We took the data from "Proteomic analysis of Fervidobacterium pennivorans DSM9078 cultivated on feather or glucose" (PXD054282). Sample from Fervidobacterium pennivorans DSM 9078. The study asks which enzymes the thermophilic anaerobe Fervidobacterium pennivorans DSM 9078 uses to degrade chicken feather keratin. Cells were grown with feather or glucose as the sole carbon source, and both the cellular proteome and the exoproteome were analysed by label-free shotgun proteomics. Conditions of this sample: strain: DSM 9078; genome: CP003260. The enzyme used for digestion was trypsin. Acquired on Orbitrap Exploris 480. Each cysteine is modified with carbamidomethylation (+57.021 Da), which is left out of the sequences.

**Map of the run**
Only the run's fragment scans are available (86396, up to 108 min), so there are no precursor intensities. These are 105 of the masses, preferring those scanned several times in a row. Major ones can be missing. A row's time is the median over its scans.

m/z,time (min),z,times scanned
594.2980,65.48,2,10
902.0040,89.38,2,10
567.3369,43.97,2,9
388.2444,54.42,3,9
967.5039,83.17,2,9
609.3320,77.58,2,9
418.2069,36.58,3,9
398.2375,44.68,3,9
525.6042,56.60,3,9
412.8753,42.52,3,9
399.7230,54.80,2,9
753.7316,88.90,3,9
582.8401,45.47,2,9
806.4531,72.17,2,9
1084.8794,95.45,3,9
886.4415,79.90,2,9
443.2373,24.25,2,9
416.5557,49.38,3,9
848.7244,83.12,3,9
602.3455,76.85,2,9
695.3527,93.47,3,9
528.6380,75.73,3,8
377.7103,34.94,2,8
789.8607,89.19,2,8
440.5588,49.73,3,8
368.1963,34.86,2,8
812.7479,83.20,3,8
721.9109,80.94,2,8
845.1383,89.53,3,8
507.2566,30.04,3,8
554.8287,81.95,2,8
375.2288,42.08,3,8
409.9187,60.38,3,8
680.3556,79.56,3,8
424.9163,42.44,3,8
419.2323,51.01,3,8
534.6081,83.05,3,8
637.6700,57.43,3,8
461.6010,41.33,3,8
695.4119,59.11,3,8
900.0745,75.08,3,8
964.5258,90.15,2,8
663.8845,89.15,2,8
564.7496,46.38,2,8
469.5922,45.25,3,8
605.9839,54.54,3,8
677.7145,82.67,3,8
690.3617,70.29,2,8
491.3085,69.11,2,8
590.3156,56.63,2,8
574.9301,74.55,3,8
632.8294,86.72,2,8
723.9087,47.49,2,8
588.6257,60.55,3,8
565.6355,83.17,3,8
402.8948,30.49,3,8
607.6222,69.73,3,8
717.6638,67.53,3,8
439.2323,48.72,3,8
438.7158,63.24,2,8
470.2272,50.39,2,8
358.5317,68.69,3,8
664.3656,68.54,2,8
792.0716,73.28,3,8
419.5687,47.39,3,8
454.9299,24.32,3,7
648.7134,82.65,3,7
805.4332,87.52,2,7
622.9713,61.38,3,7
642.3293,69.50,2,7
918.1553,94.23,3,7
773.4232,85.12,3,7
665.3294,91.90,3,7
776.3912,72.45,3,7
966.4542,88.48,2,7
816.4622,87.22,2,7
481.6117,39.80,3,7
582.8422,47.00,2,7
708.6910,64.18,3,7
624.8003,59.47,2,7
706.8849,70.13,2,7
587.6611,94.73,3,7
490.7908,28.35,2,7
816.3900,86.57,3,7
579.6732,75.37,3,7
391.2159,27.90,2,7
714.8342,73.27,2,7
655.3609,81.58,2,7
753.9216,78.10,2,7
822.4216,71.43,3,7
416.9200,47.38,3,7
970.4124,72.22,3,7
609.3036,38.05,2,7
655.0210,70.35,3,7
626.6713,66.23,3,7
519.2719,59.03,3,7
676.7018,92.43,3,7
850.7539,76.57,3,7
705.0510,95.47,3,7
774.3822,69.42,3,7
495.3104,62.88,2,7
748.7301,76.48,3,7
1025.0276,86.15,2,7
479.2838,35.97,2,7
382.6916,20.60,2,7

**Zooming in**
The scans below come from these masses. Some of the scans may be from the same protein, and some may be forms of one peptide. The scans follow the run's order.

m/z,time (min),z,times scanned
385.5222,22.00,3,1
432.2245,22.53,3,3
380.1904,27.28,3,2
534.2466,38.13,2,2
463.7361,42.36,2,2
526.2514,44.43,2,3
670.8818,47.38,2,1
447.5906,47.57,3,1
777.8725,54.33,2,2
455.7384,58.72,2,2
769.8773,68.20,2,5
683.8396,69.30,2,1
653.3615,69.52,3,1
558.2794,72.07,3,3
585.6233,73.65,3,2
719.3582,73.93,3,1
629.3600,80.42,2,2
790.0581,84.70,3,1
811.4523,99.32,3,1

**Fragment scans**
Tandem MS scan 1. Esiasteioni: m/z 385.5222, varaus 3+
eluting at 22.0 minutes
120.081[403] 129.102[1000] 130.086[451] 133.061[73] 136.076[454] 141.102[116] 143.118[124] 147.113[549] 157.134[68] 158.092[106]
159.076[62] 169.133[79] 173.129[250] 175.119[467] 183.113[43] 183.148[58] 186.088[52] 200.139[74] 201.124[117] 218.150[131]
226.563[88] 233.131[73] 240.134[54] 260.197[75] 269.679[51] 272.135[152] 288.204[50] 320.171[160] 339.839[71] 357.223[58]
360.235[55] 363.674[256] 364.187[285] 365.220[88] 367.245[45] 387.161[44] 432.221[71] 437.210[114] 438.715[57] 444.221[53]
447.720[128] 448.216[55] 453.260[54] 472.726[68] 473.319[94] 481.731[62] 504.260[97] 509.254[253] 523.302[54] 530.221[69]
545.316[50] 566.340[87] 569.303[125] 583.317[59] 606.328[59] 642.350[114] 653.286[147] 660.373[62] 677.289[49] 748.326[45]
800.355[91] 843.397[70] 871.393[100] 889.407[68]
Ranked matches:
1. M[Oxidation]LEREDFAK: confident, 99%
Source protein: Tyrosine--tRNA ligase (tyrS, H9UEM8)
Fragment ions: y1 at 147.113; y2 at 218.150; y3 at 365.220; y3²⁺ at 183.113; y7²⁺ at 447.720; y8²⁺ at 504.260; y1-H2O at 129.102; y1-NH3 at 130.086; y2-H2O at 200.139; y2-NH3 at 201.124; y7-H2O²⁺ at 438.715; b6-NH3²⁺ at 387.161; a2 at 233.131; precursor-CH4SO³⁺ at 364.187; internal-ERED at 530.221; immonium F at 120.081

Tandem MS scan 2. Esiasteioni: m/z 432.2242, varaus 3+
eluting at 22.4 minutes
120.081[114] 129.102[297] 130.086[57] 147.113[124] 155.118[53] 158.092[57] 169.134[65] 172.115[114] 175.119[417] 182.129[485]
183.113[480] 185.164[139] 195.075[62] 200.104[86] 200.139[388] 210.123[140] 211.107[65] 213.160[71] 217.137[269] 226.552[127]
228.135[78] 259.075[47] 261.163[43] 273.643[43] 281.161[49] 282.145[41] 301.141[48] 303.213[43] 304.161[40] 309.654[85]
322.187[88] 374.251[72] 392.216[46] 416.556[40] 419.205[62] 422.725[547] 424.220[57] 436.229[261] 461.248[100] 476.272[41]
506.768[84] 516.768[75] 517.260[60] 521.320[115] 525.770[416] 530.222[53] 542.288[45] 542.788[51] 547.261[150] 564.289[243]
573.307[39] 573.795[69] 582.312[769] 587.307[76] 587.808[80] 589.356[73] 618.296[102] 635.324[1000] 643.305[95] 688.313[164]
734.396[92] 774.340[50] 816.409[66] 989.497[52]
Ranked matches:
1. MLEREDFAKR: confident, 99%
Source protein: Tyrosine--tRNA ligase (tyrS, H9UEM8)
Fragment ions: y1 at 175.119; y2 at 303.213; y3 at 374.251; y4 at 521.320; y4²⁺ at 261.163; y7²⁺ at 461.248; y8²⁺ at 525.770; y9²⁺ at 582.312; b6 at 774.340; y1-NH3 at 158.092; y8-H2O²⁺ at 516.768; y8-NH3²⁺ at 517.260; y9-H2O²⁺ at 573.307; y9-NH3²⁺ at 573.795; a2 at 217.137; internal-ERED at 530.222; immonium F at 120.081

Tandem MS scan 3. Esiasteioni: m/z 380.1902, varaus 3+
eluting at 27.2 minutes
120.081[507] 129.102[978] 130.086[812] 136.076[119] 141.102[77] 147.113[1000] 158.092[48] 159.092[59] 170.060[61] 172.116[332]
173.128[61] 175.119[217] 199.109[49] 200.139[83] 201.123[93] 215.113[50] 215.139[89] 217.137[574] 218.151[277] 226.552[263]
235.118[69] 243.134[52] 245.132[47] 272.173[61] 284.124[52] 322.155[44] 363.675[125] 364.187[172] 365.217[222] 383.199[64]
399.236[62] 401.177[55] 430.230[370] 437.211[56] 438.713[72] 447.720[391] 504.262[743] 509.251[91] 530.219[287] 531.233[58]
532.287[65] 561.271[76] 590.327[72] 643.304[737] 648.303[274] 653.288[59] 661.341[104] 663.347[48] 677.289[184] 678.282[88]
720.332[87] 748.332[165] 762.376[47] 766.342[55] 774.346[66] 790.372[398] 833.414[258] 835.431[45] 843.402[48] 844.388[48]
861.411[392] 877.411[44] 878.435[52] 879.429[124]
Relative to scan 1, the neutral mass is about 16.00 Da lighter. The peaks in common include that scan's y1, y2, y3, y7²⁺ and y8²⁺.
Ranked matches:
1. MLEREDFAK: confident, 99%
Source protein: Tyrosine--tRNA ligase (tyrS, H9UEM8)
Fragment ions: y1 at 147.113; y2 at 218.151; y3 at 365.217; y6²⁺ at 383.199; y7²⁺ at 447.720; y8²⁺ at 504.262; b2 at 245.132; b6 at 774.346; y1-H2O at 129.102; y1-NH3 at 130.086; y2-H2O at 200.139; y2-NH3 at 201.123; y7-NH3 at 877.411; y7-H2O²⁺ at 438.713; a2 at 217.137; internal-LER at 399.236; internal-RED at 401.177; internal-ERED at 530.219; immonium F at 120.081

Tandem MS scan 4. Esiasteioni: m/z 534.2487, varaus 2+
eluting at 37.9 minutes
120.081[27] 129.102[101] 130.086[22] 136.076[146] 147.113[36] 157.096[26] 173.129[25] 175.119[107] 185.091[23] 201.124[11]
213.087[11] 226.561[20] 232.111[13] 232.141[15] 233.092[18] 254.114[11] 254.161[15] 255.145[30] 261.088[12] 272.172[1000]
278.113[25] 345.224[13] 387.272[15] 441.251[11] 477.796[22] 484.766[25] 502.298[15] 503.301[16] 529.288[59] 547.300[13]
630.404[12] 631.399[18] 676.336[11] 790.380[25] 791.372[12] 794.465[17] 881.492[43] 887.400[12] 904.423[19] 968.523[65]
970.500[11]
Ranked matches:
1. YNNEW[Oxidation]LGR: leaning, 75%
2. something else: doubtful, 25%
Source protein: Tyrosine--tRNA ligase (tyrS, H9UEM8), if the peptide is right
Fragment ions: y1 at 175.119; y2 at 232.141; y3 at 345.224; y4 at 547.300; y5 at 676.336; y6 at 790.380; y7 at 904.423; b2 at 278.113; y4-H2O at 529.288; y7-NH3 at 887.400; b2-NH3 at 261.088; immonium Y at 136.076

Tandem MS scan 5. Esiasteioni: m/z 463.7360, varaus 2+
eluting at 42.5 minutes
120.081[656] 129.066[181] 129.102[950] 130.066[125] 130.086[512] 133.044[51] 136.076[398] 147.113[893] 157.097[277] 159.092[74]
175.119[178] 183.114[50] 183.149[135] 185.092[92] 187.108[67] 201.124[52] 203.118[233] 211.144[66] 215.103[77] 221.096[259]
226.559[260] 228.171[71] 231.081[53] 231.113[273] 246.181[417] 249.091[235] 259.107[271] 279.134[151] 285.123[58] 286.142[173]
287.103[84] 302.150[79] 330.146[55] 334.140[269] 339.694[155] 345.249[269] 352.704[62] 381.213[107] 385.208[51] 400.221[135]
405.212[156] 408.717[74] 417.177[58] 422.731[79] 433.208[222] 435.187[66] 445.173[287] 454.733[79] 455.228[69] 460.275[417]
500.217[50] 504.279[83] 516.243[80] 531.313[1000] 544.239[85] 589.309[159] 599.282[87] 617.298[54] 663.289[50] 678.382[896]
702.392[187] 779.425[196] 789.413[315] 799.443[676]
Ranked matches:
1. M[Oxidation]TFADVVK: confident, 99%
Source protein: Tyrosine--tRNA ligase (tyrS, H9UEM8)
Fragment ions: y1 at 147.113; y2 at 246.181; y3 at 345.249; y4 at 460.275; y5 at 531.313; y6 at 678.382; y6²⁺ at 339.694; y7 at 779.425; b2 at 249.091; y1-H2O at 129.102; y1-NH3 at 130.086; y2-H2O at 228.171; y7-H2O²⁺ at 381.213; b2-CH4SO at 185.092; b2-H2O at 231.081; a2 at 221.096; precursor-H2O²⁺ at 454.733; precursor-NH3²⁺ at 455.228; internal-DV-CO at 187.108; internal-DV at 215.103; internal-ADV at 286.142; internal-FAD at 334.140; internal-ADVV at 385.208; internal-FADV at 433.208; internal-TFAD at 435.187; immonium F at 120.081

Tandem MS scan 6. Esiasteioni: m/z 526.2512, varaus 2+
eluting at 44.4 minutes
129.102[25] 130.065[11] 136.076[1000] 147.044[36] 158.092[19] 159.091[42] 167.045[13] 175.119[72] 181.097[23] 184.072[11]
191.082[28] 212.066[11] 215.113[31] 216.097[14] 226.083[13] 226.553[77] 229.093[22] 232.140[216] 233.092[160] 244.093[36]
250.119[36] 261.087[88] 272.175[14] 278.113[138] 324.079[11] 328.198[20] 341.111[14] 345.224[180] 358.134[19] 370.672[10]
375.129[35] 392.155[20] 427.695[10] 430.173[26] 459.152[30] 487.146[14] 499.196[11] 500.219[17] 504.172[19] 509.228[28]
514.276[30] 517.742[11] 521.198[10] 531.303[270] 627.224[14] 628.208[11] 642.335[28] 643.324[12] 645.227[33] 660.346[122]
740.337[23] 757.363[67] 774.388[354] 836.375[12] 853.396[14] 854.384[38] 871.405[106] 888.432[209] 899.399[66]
Ranked matches:
1. YNNEWLGR: confident, 99%
Source protein: Tyrosine--tRNA ligase (tyrS, H9UEM8)
Fragment ions: y1 at 175.119; y2 at 232.140; y3 at 345.224; y4 at 531.303; y5 at 660.346; y6 at 774.388; y7 at 888.432; b2 at 278.113; b3 at 392.155; b4 at 521.198; y1-NH3 at 158.092; y2-NH3 at 215.113; y3-NH3 at 328.198; y4-NH3 at 514.276; y5-H2O at 642.335; y5-NH3 at 643.324; y6-NH3 at 757.363; y7-NH3 at 871.405; b2-NH3 at 261.087; b3-NH3 at 375.129; b4-NH3 at 504.172; a2 at 250.119; precursor-NH3²⁺ at 517.742; internal-NE-CO at 216.097; internal-NE-H2O at 226.083; internal-NN at 229.093; internal-NE at 244.093; internal-NNE at 358.134; internal-NEW at 430.173; immonium Y at 136.076; immonium W at 159.091

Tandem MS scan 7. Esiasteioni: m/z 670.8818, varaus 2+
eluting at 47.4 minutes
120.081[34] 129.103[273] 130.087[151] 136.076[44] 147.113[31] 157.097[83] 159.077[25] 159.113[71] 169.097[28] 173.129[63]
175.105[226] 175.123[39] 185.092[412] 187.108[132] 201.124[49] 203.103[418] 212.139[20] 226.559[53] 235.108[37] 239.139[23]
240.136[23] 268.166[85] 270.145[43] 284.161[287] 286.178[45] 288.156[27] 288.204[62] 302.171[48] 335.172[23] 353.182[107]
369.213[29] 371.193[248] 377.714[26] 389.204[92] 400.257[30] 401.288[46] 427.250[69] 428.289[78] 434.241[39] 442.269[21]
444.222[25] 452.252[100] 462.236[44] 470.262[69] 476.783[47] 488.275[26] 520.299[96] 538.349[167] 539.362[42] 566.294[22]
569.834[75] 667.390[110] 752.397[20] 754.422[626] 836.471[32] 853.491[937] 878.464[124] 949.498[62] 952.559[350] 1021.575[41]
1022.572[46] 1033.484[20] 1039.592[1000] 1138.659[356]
Ranked matches:
1. TTVSVVSEHILR: confident, 99%
Source protein: Tyrosine--tRNA ligase (tyrS, H9UEM8)
Fragment ions: y2 at 288.204; y3 at 401.288; y4 at 538.349; y5 at 667.390; y6 at 754.422; y6²⁺ at 377.714; y7 at 853.491; y7²⁺ at 427.250; y8 at 952.559; y8²⁺ at 476.783; y9 at 1039.592; y9²⁺ at 520.299; y10 at 1138.659; y10²⁺ at 569.834; b2 at 203.103; b3 at 302.171; b4 at 389.204; b5 at 488.275; y7-NH3 at 836.471; y9-H2O at 1021.575; y9-NH3 at 1022.572; b2-H2O at 185.092; b3-H2O at 284.161; b4-H2O at 371.193; b5-H2O at 470.262; a2 at 175.105; internal-VS-CO at 159.113; internal-VS-H2O at 169.097; internal-TV-CO at 173.129; internal-VS at 187.108; internal-TV at 201.124; internal-VSV-H2O at 268.166; internal-TVS-H2O at 270.145; internal-VSV at 286.178; internal-TVS at 288.156

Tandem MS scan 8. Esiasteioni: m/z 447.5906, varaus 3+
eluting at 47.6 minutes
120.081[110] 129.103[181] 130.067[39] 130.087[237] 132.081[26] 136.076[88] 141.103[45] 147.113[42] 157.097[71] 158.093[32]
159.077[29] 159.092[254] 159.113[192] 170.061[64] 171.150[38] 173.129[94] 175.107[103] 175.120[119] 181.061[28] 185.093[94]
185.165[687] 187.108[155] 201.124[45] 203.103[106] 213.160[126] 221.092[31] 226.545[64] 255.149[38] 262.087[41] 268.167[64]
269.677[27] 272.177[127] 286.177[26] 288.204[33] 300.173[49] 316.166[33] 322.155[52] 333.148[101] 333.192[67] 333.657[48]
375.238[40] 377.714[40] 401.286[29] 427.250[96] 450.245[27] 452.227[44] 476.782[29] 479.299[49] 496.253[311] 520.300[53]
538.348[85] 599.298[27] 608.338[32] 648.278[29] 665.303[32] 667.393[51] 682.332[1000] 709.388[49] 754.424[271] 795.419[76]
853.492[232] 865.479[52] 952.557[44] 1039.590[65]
Same neutral mass as scan 7, in a different charge state and at about the same time. The peaks in common include scan 7's y6, y6²⁺, y7, y7²⁺, y8, y8²⁺, y9 and y9²⁺.
Ranked matches:
1. TTVSVVSEHILR: confident, 99%
Source protein: Tyrosine--tRNA ligase (tyrS, H9UEM8)
Fragment ions: y1 at 175.120; y2 at 288.204; y3 at 401.286; y4 at 538.348; y4²⁺ at 269.677; y5 at 667.393; y6 at 754.424; y6²⁺ at 377.714; y7 at 853.492; y7²⁺ at 427.250; y8 at 952.557; y8²⁺ at 476.782; y9 at 1039.590; y9²⁺ at 520.300; b2 at 203.103; y1-NH3 at 158.093; b2-H2O at 185.093; a2 at 175.107; internal-VSV-H2O at 268.167; internal-VSV at 286.177
Likely interfering peptide: NM[Oxidation]VIGVTEGFKK (3+, m/z 446.91): y1 at 147.113; b2 at 262.087; y4 at 479.299; y5 at 608.338; y6 at 709.388; y8 at 865.479

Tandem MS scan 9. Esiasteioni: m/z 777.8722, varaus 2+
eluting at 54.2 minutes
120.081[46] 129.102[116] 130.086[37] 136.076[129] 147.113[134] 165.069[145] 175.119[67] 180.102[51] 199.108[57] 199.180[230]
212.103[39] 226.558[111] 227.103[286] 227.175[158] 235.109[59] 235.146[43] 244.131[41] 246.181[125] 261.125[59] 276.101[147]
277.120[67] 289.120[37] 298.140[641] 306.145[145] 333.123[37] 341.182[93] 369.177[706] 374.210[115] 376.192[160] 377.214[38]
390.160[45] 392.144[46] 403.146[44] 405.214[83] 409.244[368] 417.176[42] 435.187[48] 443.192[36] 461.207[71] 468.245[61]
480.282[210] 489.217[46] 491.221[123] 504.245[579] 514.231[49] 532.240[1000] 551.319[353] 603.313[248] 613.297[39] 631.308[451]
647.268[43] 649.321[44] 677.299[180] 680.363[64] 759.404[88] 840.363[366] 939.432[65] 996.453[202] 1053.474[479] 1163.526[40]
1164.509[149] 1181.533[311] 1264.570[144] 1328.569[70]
Ranked matches:
1. LIM[Oxidation]QGGVYWDNSR: confident, 99%
Source protein: Tyrosine--tRNA ligase (tyrS, H9UEM8)
Fragment ions: y1 at 175.119; y3 at 376.192; y4 at 491.221; y5 at 677.299; y6 at 840.363; y7 at 939.432; y8 at 996.453; y9 at 1053.474; y10 at 1181.533; y11 at 1328.569; b2 at 227.175; b3 at 374.210; y10-H2O at 1163.526; y10-NH3 at 1164.509; y11-CH4SO at 1264.570; a2 at 199.180; internal-M[Oxidation]QG at 333.123; immonium Y at 136.076

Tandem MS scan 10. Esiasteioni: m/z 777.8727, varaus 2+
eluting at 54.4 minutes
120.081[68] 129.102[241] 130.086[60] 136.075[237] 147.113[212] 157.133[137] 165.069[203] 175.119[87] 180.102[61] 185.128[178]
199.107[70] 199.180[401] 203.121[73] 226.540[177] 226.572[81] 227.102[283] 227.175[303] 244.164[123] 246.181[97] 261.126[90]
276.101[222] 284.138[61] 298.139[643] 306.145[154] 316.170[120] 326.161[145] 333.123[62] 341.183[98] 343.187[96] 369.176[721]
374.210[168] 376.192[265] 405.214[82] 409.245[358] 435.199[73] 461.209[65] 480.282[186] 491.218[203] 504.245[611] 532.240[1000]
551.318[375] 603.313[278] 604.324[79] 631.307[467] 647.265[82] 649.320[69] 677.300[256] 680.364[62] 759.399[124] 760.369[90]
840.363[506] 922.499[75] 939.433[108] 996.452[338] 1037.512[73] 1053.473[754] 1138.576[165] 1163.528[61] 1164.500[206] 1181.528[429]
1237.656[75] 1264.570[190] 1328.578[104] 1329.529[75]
Same precursor as scan 9 and at about the same time. The peaks in common include scan 9's y4, y5, y6, y7, y8, y9, y10 and y11.
Ranked matches:
1. LIM[Oxidation]QGGVYWDNSR: confident, 99%
Source protein: Tyrosine--tRNA ligase (tyrS, H9UEM8)
Fragment ions: y1 at 175.119; y3 at 376.192; y4 at 491.218; y5 at 677.300; y6 at 840.363; y7 at 939.433; y8 at 996.452; y9 at 1053.473; y10 at 1181.528; y11 at 1328.578; b2 at 227.175; b3 at 374.210; y7-H2O²⁺ at 461.209; y10-H2O at 1163.528; y10-NH3 at 1164.500; y11-CH4SO at 1264.570; a2 at 199.180; internal-M[Oxidation]QG at 333.123; immonium Y at 136.075

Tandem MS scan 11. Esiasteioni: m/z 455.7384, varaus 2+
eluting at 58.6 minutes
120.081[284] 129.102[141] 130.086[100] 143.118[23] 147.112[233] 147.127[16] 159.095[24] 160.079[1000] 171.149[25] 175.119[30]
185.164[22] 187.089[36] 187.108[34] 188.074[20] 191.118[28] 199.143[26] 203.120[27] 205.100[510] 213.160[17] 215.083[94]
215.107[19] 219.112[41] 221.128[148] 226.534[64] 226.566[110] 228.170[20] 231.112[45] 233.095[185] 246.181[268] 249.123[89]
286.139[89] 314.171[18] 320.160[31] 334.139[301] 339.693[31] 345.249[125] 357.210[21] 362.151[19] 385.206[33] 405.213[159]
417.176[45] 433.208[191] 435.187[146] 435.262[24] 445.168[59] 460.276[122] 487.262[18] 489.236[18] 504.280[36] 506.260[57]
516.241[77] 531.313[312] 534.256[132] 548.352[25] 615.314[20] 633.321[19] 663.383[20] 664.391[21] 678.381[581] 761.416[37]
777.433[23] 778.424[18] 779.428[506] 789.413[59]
Relative to scan 5, the neutral mass is about 16.00 Da lighter. Shared peaks include that scan's y1, y2, y3, y4, y5, y6, y6²⁺ and y7. Moved by the same mass: scan 5's b2 to 233.095.
Ranked matches:
1. MTFADVVK: confident, 99%
Source protein: Tyrosine--tRNA ligase (tyrS, H9UEM8)
Fragment ions: y1 at 147.112; y2 at 246.181; y3 at 345.249; y4 at 460.276; y5 at 531.313; y6 at 678.381; y6²⁺ at 339.693; y7 at 779.428; b2 at 233.095; y1-H2O at 129.102; y1-NH3 at 130.086; y2-H2O at 228.170; y7-H2O at 761.416; b2-H2O at 215.083; b3-H2O at 362.151; a2 at 205.100; internal-VV-CO at 171.149; internal-FA-CO at 191.118; internal-VV at 199.143; internal-FA at 219.112; internal-TF-CO at 221.128; internal-TF-H2O at 231.112; internal-TF at 249.123; internal-ADV at 286.139; internal-DVV at 314.171; internal-TFA at 320.160; internal-FAD at 334.139; internal-ADVV at 385.206; internal-FADV at 433.208; internal-TFAD at 435.187; immonium F at 120.081

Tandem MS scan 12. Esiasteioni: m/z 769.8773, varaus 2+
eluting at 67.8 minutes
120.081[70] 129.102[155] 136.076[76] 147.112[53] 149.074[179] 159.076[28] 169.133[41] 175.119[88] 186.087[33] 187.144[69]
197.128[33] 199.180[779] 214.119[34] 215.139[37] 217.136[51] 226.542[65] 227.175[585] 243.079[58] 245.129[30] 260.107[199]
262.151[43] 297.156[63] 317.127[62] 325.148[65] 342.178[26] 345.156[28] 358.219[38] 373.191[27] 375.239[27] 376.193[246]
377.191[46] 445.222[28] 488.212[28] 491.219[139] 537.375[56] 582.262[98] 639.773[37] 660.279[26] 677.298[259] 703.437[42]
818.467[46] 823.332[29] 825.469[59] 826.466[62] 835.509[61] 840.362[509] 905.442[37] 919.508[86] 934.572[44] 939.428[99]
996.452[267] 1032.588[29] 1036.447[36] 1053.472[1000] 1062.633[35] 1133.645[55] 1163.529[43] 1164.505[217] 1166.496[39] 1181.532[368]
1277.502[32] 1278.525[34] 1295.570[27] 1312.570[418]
Compared with scan 9, this peptide measures about 15.99 Da lighter. The peaks in common include that scan's y3, y4, y5, y6, y7, y8, y9 and y10. Shifted by that mass: that scan's b3 to 358.219, y11 to 1312.570.
Ranked matches:
1. LIMQGGVYWDNSR: confident, 99%
Source protein: Tyrosine--tRNA ligase (tyrS, H9UEM8)
Fragment ions: y1 at 175.119; y2 at 262.151; y3 at 376.193; y4 at 491.219; y5 at 677.298; y6 at 840.362; y7 at 939.428; y8 at 996.452; y9 at 1053.472; y10 at 1181.532; y11 at 1312.570; b2 at 227.175; b3 at 358.219; y6-NH3 at 823.332; y9-NH3 at 1036.447; y10-H2O at 1163.529; y10-NH3 at 1164.505; y10-H2O²⁺ at 582.262; a2 at 199.180; internal-QG at 186.087; internal-GGV at 214.119; internal-IM-CO at 217.136; internal-IM at 245.129; internal-MQ at 260.107; internal-MQG at 317.127; internal-QGGV at 342.178; internal-IMQ at 373.191; immonium Y at 136.076

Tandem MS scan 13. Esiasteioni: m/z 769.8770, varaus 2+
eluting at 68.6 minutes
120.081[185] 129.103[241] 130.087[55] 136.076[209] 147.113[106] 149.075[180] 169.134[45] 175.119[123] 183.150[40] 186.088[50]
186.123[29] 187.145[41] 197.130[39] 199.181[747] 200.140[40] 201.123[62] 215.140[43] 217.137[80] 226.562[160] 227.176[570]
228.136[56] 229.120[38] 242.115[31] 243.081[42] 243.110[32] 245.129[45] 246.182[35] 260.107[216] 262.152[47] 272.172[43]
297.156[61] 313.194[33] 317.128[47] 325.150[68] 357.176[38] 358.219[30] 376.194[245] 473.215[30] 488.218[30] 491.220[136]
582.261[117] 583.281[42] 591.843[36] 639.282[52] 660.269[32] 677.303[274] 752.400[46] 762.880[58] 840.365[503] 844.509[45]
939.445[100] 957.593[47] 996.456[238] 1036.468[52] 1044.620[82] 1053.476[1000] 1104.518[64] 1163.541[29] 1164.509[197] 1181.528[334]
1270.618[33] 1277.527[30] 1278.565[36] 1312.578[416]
Same precursor as scan 12. Recurring here: scan 12's y3, y4, y5, y6, y8, y9, y10 and y11.
Ranked matches:
1. LIMQGGVYWDNSR: confident, 99%
Source protein: Tyrosine--tRNA ligase (tyrS, H9UEM8)
Fragment ions: y1 at 175.119; y2 at 262.152; y3 at 376.194; y4 at 491.220; y5 at 677.303; y6 at 840.365; y8 at 996.456; y9 at 1053.476; y10 at 1181.528; y11 at 1312.578; b2 at 227.176; b3 at 358.219; y4-H2O at 473.215; y5-NH3 at 660.269; y10-NH3 at 1164.509; y10-H2O²⁺ at 582.261; a2 at 199.181; internal-QG at 186.088; internal-QGG at 243.110; internal-MQ at 260.107; internal-MQG at 317.128; immonium Y at 136.076

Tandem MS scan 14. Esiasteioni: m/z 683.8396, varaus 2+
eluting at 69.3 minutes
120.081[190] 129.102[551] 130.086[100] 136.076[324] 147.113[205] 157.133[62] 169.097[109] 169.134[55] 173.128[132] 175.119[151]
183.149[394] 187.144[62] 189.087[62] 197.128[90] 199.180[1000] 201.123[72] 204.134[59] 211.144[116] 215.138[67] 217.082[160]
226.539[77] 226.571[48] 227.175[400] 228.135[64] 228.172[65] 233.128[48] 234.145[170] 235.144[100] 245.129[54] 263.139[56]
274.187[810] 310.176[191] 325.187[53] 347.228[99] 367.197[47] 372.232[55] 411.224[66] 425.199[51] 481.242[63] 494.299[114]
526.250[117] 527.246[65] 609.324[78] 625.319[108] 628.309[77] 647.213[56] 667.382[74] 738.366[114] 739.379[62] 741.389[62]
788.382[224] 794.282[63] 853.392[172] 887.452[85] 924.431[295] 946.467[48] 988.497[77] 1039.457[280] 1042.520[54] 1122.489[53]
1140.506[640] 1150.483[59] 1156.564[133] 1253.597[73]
Ranked matches:
1. LLTDADEDFLSK: confident, 99%
Source protein: Tyrosine--tRNA ligase (tyrS, H9UEM8)
Fragment ions: y1 at 147.113; y2 at 234.145; y3 at 347.228; y4 at 494.299; y5 at 609.324; y6 at 738.366; y7 at 853.392; y8 at 924.431; y9 at 1039.457; y10 at 1140.506; y11 at 1253.597; b2 at 227.175; y1-H2O at 129.102; y1-NH3 at 130.086; y10-H2O at 1122.489; a2 at 199.180; internal-LS-CO at 173.128; internal-LT-CO at 187.144; internal-TD-CO at 189.087; internal-LT-H2O at 197.128; internal-LS at 201.123; internal-LT at 215.138; internal-TD at 217.082; immonium F at 120.081
Likely interfering peptide: VKAPYDGAGSLTVYVTDYK (3+, m/z 683.02): b2 at 228.172; y2 at 310.176; y4 at 526.250; y5 at 625.319; y6 at 788.382; y7 at 887.452; b10 at 946.467; y8 at 988.497

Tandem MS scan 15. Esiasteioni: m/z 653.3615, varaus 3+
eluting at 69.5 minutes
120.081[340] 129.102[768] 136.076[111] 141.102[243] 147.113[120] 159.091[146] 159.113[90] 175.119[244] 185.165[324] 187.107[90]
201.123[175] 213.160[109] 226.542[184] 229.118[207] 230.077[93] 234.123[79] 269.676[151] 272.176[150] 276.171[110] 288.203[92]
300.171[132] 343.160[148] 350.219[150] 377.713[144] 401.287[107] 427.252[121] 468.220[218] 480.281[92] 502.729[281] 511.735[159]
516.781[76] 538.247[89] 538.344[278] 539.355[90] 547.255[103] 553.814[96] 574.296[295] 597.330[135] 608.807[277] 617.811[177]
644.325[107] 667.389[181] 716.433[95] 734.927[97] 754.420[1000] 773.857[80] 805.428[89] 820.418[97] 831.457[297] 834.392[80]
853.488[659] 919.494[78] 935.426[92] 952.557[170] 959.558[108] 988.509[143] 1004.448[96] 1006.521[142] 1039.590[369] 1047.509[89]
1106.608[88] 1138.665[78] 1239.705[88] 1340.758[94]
Against scan 8, this peptide measures about 617.31 Da heavier. Shared peaks include that scan's y4²⁺, y5, y6, y6²⁺, y7, y7²⁺, y8 and y9. Shifted by that mass: that scan's b2 to 820.418 (b7 here).
Ranked matches:
1. IDNFKTTVSVVSEHILR: confident, 99%
Source protein: Tyrosine--tRNA ligase (tyrS, H9UEM8)
Fragment ions: y1 at 175.119; y2 at 288.203; y3 at 401.287; y4 at 538.344; y4²⁺ at 269.676; y5 at 667.389; y6 at 754.420; y6²⁺ at 377.713; y7 at 853.488; y7²⁺ at 427.252; y8 at 952.557; y9 at 1039.590; y10 at 1138.665; y11 at 1239.705; y12 at 1340.758; y13²⁺ at 734.927; b2 at 229.118; b3 at 343.160; b7 at 820.418; b8 at 919.494; b9 at 1006.521; b9-H2O at 988.509; a2 at 201.123; internal-VS-CO at 159.113; internal-VS at 187.107; internal-DN at 230.077; internal-FK at 276.171; immonium F at 120.081

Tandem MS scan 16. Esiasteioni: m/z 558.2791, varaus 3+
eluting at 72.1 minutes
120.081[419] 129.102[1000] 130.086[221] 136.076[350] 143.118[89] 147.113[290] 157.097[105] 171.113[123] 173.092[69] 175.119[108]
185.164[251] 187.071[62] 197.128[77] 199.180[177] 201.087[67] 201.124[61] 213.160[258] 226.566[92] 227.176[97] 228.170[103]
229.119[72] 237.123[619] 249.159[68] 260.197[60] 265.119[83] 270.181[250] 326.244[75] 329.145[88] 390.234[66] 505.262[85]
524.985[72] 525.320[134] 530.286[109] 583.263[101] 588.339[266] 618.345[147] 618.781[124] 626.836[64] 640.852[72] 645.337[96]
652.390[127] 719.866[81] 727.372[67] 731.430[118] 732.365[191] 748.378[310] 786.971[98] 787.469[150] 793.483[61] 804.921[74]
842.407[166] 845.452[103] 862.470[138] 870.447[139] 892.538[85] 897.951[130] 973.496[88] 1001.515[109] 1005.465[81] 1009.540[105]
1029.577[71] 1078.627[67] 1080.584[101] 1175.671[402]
Ranked matches:
1. TYAEQAFMILDKDK: confident, 99%
Source protein: Tyrosine--tRNA ligase (tyrS, H9UEM8)
Fragment ions: y1 at 147.113; y3 at 390.234; y4 at 505.262; y5 at 618.345; y6 at 731.430; y7 at 862.470; y8 at 1009.540; y9 at 1080.584; b2 at 265.119; y1-H2O at 129.102; y1-NH3 at 130.086; a2 at 237.123; internal-AEQ at 329.145; immonium F at 120.081; immonium Y at 136.076
Likely interfering peptide: VGLVKPWVFRPFVK (3+, m/z 558.01): b2 at 157.097; b3 at 270.181; y7 at 892.538; y8 at 1078.627; y9 at 1175.671

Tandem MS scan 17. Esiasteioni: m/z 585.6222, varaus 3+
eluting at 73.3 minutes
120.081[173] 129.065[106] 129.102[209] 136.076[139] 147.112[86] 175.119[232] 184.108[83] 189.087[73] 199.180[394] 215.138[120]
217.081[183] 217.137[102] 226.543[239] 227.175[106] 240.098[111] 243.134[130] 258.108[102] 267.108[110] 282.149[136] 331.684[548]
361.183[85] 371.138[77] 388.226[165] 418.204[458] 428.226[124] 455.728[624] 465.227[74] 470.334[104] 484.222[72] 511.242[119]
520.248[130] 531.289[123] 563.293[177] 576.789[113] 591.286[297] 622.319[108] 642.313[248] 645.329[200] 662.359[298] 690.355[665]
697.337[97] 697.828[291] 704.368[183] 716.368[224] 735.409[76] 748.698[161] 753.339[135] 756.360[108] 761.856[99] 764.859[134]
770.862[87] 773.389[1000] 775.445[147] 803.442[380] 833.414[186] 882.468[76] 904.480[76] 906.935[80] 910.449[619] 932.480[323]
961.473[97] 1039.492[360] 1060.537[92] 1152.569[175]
Relative to scan 14, the neutral mass is about 388.18 Da heavier. Shared peaks include that scan's b2 and y1. Shifted by that mass: scan 14's y2 to 622.319 (y5 here), y3 to 735.409 (y6 here), y4 to 882.468 (y7 here).
Ranked matches:
1. LLTDADEDFLSKMEK: fairly confident, 90%
Source protein: Tyrosine--tRNA ligase (tyrS, H9UEM8)
Fragment ions: y1 at 147.112; y5 at 622.319; y6 at 735.409; y7 at 882.468; y13²⁺ at 764.859; b2 at 227.175; y1-H2O at 129.102; a2 at 199.180; immonium F at 120.081

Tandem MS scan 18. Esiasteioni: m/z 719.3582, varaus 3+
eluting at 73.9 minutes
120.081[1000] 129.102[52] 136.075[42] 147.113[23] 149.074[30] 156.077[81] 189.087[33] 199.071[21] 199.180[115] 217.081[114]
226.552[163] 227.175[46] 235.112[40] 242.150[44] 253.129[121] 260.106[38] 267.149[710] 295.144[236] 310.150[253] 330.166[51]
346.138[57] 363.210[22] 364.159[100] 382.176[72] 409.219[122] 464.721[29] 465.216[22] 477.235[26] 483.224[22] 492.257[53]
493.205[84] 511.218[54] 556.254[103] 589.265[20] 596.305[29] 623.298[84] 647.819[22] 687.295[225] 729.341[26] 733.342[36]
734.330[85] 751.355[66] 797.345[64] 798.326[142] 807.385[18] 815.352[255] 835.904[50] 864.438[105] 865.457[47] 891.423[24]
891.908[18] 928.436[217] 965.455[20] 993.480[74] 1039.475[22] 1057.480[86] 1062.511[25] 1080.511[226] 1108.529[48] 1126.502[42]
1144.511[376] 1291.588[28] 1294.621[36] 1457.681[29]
Against scan 12, this peptide measures about 617.31 Da heavier. The peaks in common include that scan's b2. Moved by the same mass: that scan's y4 to 1108.529 (y9 here), y5 to 1294.621 (y10 here), y6 to 1457.681 (y11 here).
Ranked matches:
1. LIMQGGVYWDNSRIDNFK: fairly confident, 90%
Source protein: Tyrosine--tRNA ligase (tyrS, H9UEM8)
Fragment ions: y1 at 147.113; y9 at 1108.529; y10 at 1294.621; y10²⁺ at 647.819; y11 at 1457.681; y11²⁺ at 729.341; y13²⁺ at 807.385; y14²⁺ at 835.904; y16²⁺ at 965.455; b2 at 227.175; y1-H2O at 129.102; y15-NH3²⁺ at 891.423; a2 at 199.180; immonium F at 120.081; immonium Y at 136.075

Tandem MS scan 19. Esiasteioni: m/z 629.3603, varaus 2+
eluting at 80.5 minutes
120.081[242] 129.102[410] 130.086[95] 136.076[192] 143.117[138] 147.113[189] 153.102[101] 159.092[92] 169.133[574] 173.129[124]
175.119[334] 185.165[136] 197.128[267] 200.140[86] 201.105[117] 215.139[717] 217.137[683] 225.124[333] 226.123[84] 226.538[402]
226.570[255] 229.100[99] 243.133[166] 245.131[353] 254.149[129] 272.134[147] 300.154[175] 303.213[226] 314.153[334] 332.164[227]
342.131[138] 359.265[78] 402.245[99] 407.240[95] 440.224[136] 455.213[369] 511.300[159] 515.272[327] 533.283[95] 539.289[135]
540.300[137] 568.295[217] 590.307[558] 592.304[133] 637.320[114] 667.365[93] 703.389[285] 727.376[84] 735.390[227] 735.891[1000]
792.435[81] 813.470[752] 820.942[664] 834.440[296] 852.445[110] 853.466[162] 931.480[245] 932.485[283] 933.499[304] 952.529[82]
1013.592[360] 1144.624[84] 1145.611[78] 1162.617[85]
Ranked matches:
1. IMSIPDELIVK: confident, 99%
Source protein: Tyrosine--tRNA ligase (tyrS, H9UEM8)
Fragment ions: y1 at 147.113; y3 at 359.265; y7 at 813.470; y7²⁺ at 407.240; y9 at 1013.592; y10 at 1144.624; b2 at 245.131; b3 at 332.164; y1-H2O at 129.102; y1-NH3 at 130.086; b3-H2O at 314.153; a2 at 217.137; internal-PDE at 342.131; internal-IPDE at 455.213; internal-PDELI at 568.295; internal-PDELIV at 667.365
Likely interfering peptide: ELGLPARDVPMIGMINR (3+, m/z 628.01): y1 at 175.119; b2 at 243.133; b3 at 300.154; y3 at 402.245; y4 at 533.283; y5 at 590.307; y6 at 703.389; y8 at 931.480

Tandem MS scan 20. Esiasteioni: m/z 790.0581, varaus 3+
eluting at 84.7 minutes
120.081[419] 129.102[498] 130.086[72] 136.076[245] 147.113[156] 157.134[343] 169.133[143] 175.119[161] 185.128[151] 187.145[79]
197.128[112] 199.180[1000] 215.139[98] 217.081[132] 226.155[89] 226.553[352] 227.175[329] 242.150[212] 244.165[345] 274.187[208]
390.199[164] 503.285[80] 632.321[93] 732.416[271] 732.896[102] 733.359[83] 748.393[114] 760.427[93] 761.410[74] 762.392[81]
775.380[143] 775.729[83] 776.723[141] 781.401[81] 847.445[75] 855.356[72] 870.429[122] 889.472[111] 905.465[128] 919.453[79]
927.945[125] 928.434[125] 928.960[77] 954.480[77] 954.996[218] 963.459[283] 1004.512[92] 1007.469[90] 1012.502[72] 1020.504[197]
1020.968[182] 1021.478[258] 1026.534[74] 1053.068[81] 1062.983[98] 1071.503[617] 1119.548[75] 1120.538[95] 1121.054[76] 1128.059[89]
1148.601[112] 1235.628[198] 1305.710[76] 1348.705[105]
Relative to scan 17, this peptide measures about 613.31 Da heavier. Recurring here: that scan's b2 and y1. Moved by the same mass, divided by the ion's charge: scan 17's y5 to 1235.628 (y10 here), y6 to 1348.705 (y11 here), y13²⁺ to 1071.503 (y18²⁺ here).
Ranked matches:
1. LLTDADEDFLSKMEKEINEK: confident, 99%
Source protein: Tyrosine--tRNA ligase (tyrS, H9UEM8)
Fragment ions: y1 at 147.113; y3 at 390.199; y4 at 503.285; y5 at 632.321; y6 at 760.427; y7 at 889.472; y8 at 1020.504; y9 at 1148.601; y10 at 1235.628; y11 at 1348.705; y12²⁺ at 748.393; y14²⁺ at 870.429; y15²⁺ at 927.945; y16²⁺ at 963.459; y17²⁺ at 1020.968; y18²⁺ at 1071.503; y19²⁺ at 1128.059; b2 at 227.175; y1-H2O at 129.102; y1-NH3 at 130.086; y18-NH3²⁺ at 1062.983; y19-NH3²⁺ at 1119.548; a2 at 199.180; internal-LT-CO at 187.145; internal-LT-H2O at 197.128; internal-LT at 215.139; internal-TD at 217.081; immonium F at 120.081; y17²⁺ 13C at 1021.478

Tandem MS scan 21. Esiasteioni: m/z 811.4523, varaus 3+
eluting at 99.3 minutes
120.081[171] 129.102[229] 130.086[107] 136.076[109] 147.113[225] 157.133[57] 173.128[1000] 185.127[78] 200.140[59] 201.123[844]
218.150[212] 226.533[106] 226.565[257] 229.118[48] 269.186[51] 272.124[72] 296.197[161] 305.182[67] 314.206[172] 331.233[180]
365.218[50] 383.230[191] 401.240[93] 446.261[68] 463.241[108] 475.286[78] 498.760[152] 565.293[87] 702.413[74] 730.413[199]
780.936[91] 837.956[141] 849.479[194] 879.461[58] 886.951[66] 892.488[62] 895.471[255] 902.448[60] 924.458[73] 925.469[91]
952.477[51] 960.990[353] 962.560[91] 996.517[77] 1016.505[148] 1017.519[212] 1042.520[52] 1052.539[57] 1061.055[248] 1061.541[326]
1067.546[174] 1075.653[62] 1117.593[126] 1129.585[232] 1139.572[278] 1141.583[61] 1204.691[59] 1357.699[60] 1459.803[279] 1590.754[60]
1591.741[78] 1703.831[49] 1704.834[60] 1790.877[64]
Ranked matches:
1. KVVEPGEYNIVELLFNLGIGTK: confident, 99%
Source protein: Tyrosine--tRNA ligase (tyrS, H9UEM8)
Fragment ions: y1 at 147.113; y3 at 305.182; y5 at 475.286; y7 at 702.413; y8 at 849.479; y9 at 962.560; y10 at 1075.653; y11 at 1204.691; b9 at 1016.505; b10 at 1129.585; b10²⁺ at 565.293; b12 at 1357.699; y1-H2O at 129.102; y1-NH3 at 130.086; y4-NH3 at 401.240; y4-NH3²⁺ at 201.123; immonium F at 120.081; immonium Y at 136.076

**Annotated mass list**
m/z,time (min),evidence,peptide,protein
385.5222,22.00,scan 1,M[Oxidation]LEREDFAK,tyrS
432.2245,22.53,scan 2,MLEREDFAKR,tyrS
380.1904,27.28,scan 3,MLEREDFAK,tyrS
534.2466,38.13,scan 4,YNNEW[Oxidation]LGR (uncertain),"tyrS, if the peptide is right"
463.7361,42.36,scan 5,M[Oxidation]TFADVVK,tyrS
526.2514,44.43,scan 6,YNNEWLGR,tyrS
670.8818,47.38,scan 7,TTVSVVSEHILR,tyrS
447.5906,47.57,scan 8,TTVSVVSEHILR,tyrS
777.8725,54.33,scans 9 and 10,LIM[Oxidation]QGGVYWDNSR,tyrS
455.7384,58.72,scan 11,MTFADVVK,tyrS
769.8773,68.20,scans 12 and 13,LIMQGGVYWDNSR,tyrS
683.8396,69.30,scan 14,LLTDADEDFLSK,tyrS
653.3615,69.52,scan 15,IDNFKTTVSVVSEHILR,tyrS
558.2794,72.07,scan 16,TYAEQAFMILDKDK,tyrS
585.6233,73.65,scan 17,LLTDADEDFLSKMEK,tyrS
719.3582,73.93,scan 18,LIMQGGVYWDNSRIDNFK,tyrS
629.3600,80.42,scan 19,IMSIPDELIVK,tyrS
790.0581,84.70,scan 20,LLTDADEDFLSKMEKEINEK,tyrS
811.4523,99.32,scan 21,KVVEPGEYNIVELLFNLGIGTK,tyrS

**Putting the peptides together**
- Scans 1, 2, 3, 5, 6, 7, 8, 9, 10, 11, 12, 13, 14, 15, 16, 17, 18, 19, 20 and 21: 14 peptides of Tyrosine--tRNA ligase (tyrS, H9UEM8). These scans cover residues 107-120, 125-140, 150-159, 252-262, 266-285, 333-354 and 360-389 of its 404 residues. Scan 4 may belong here too.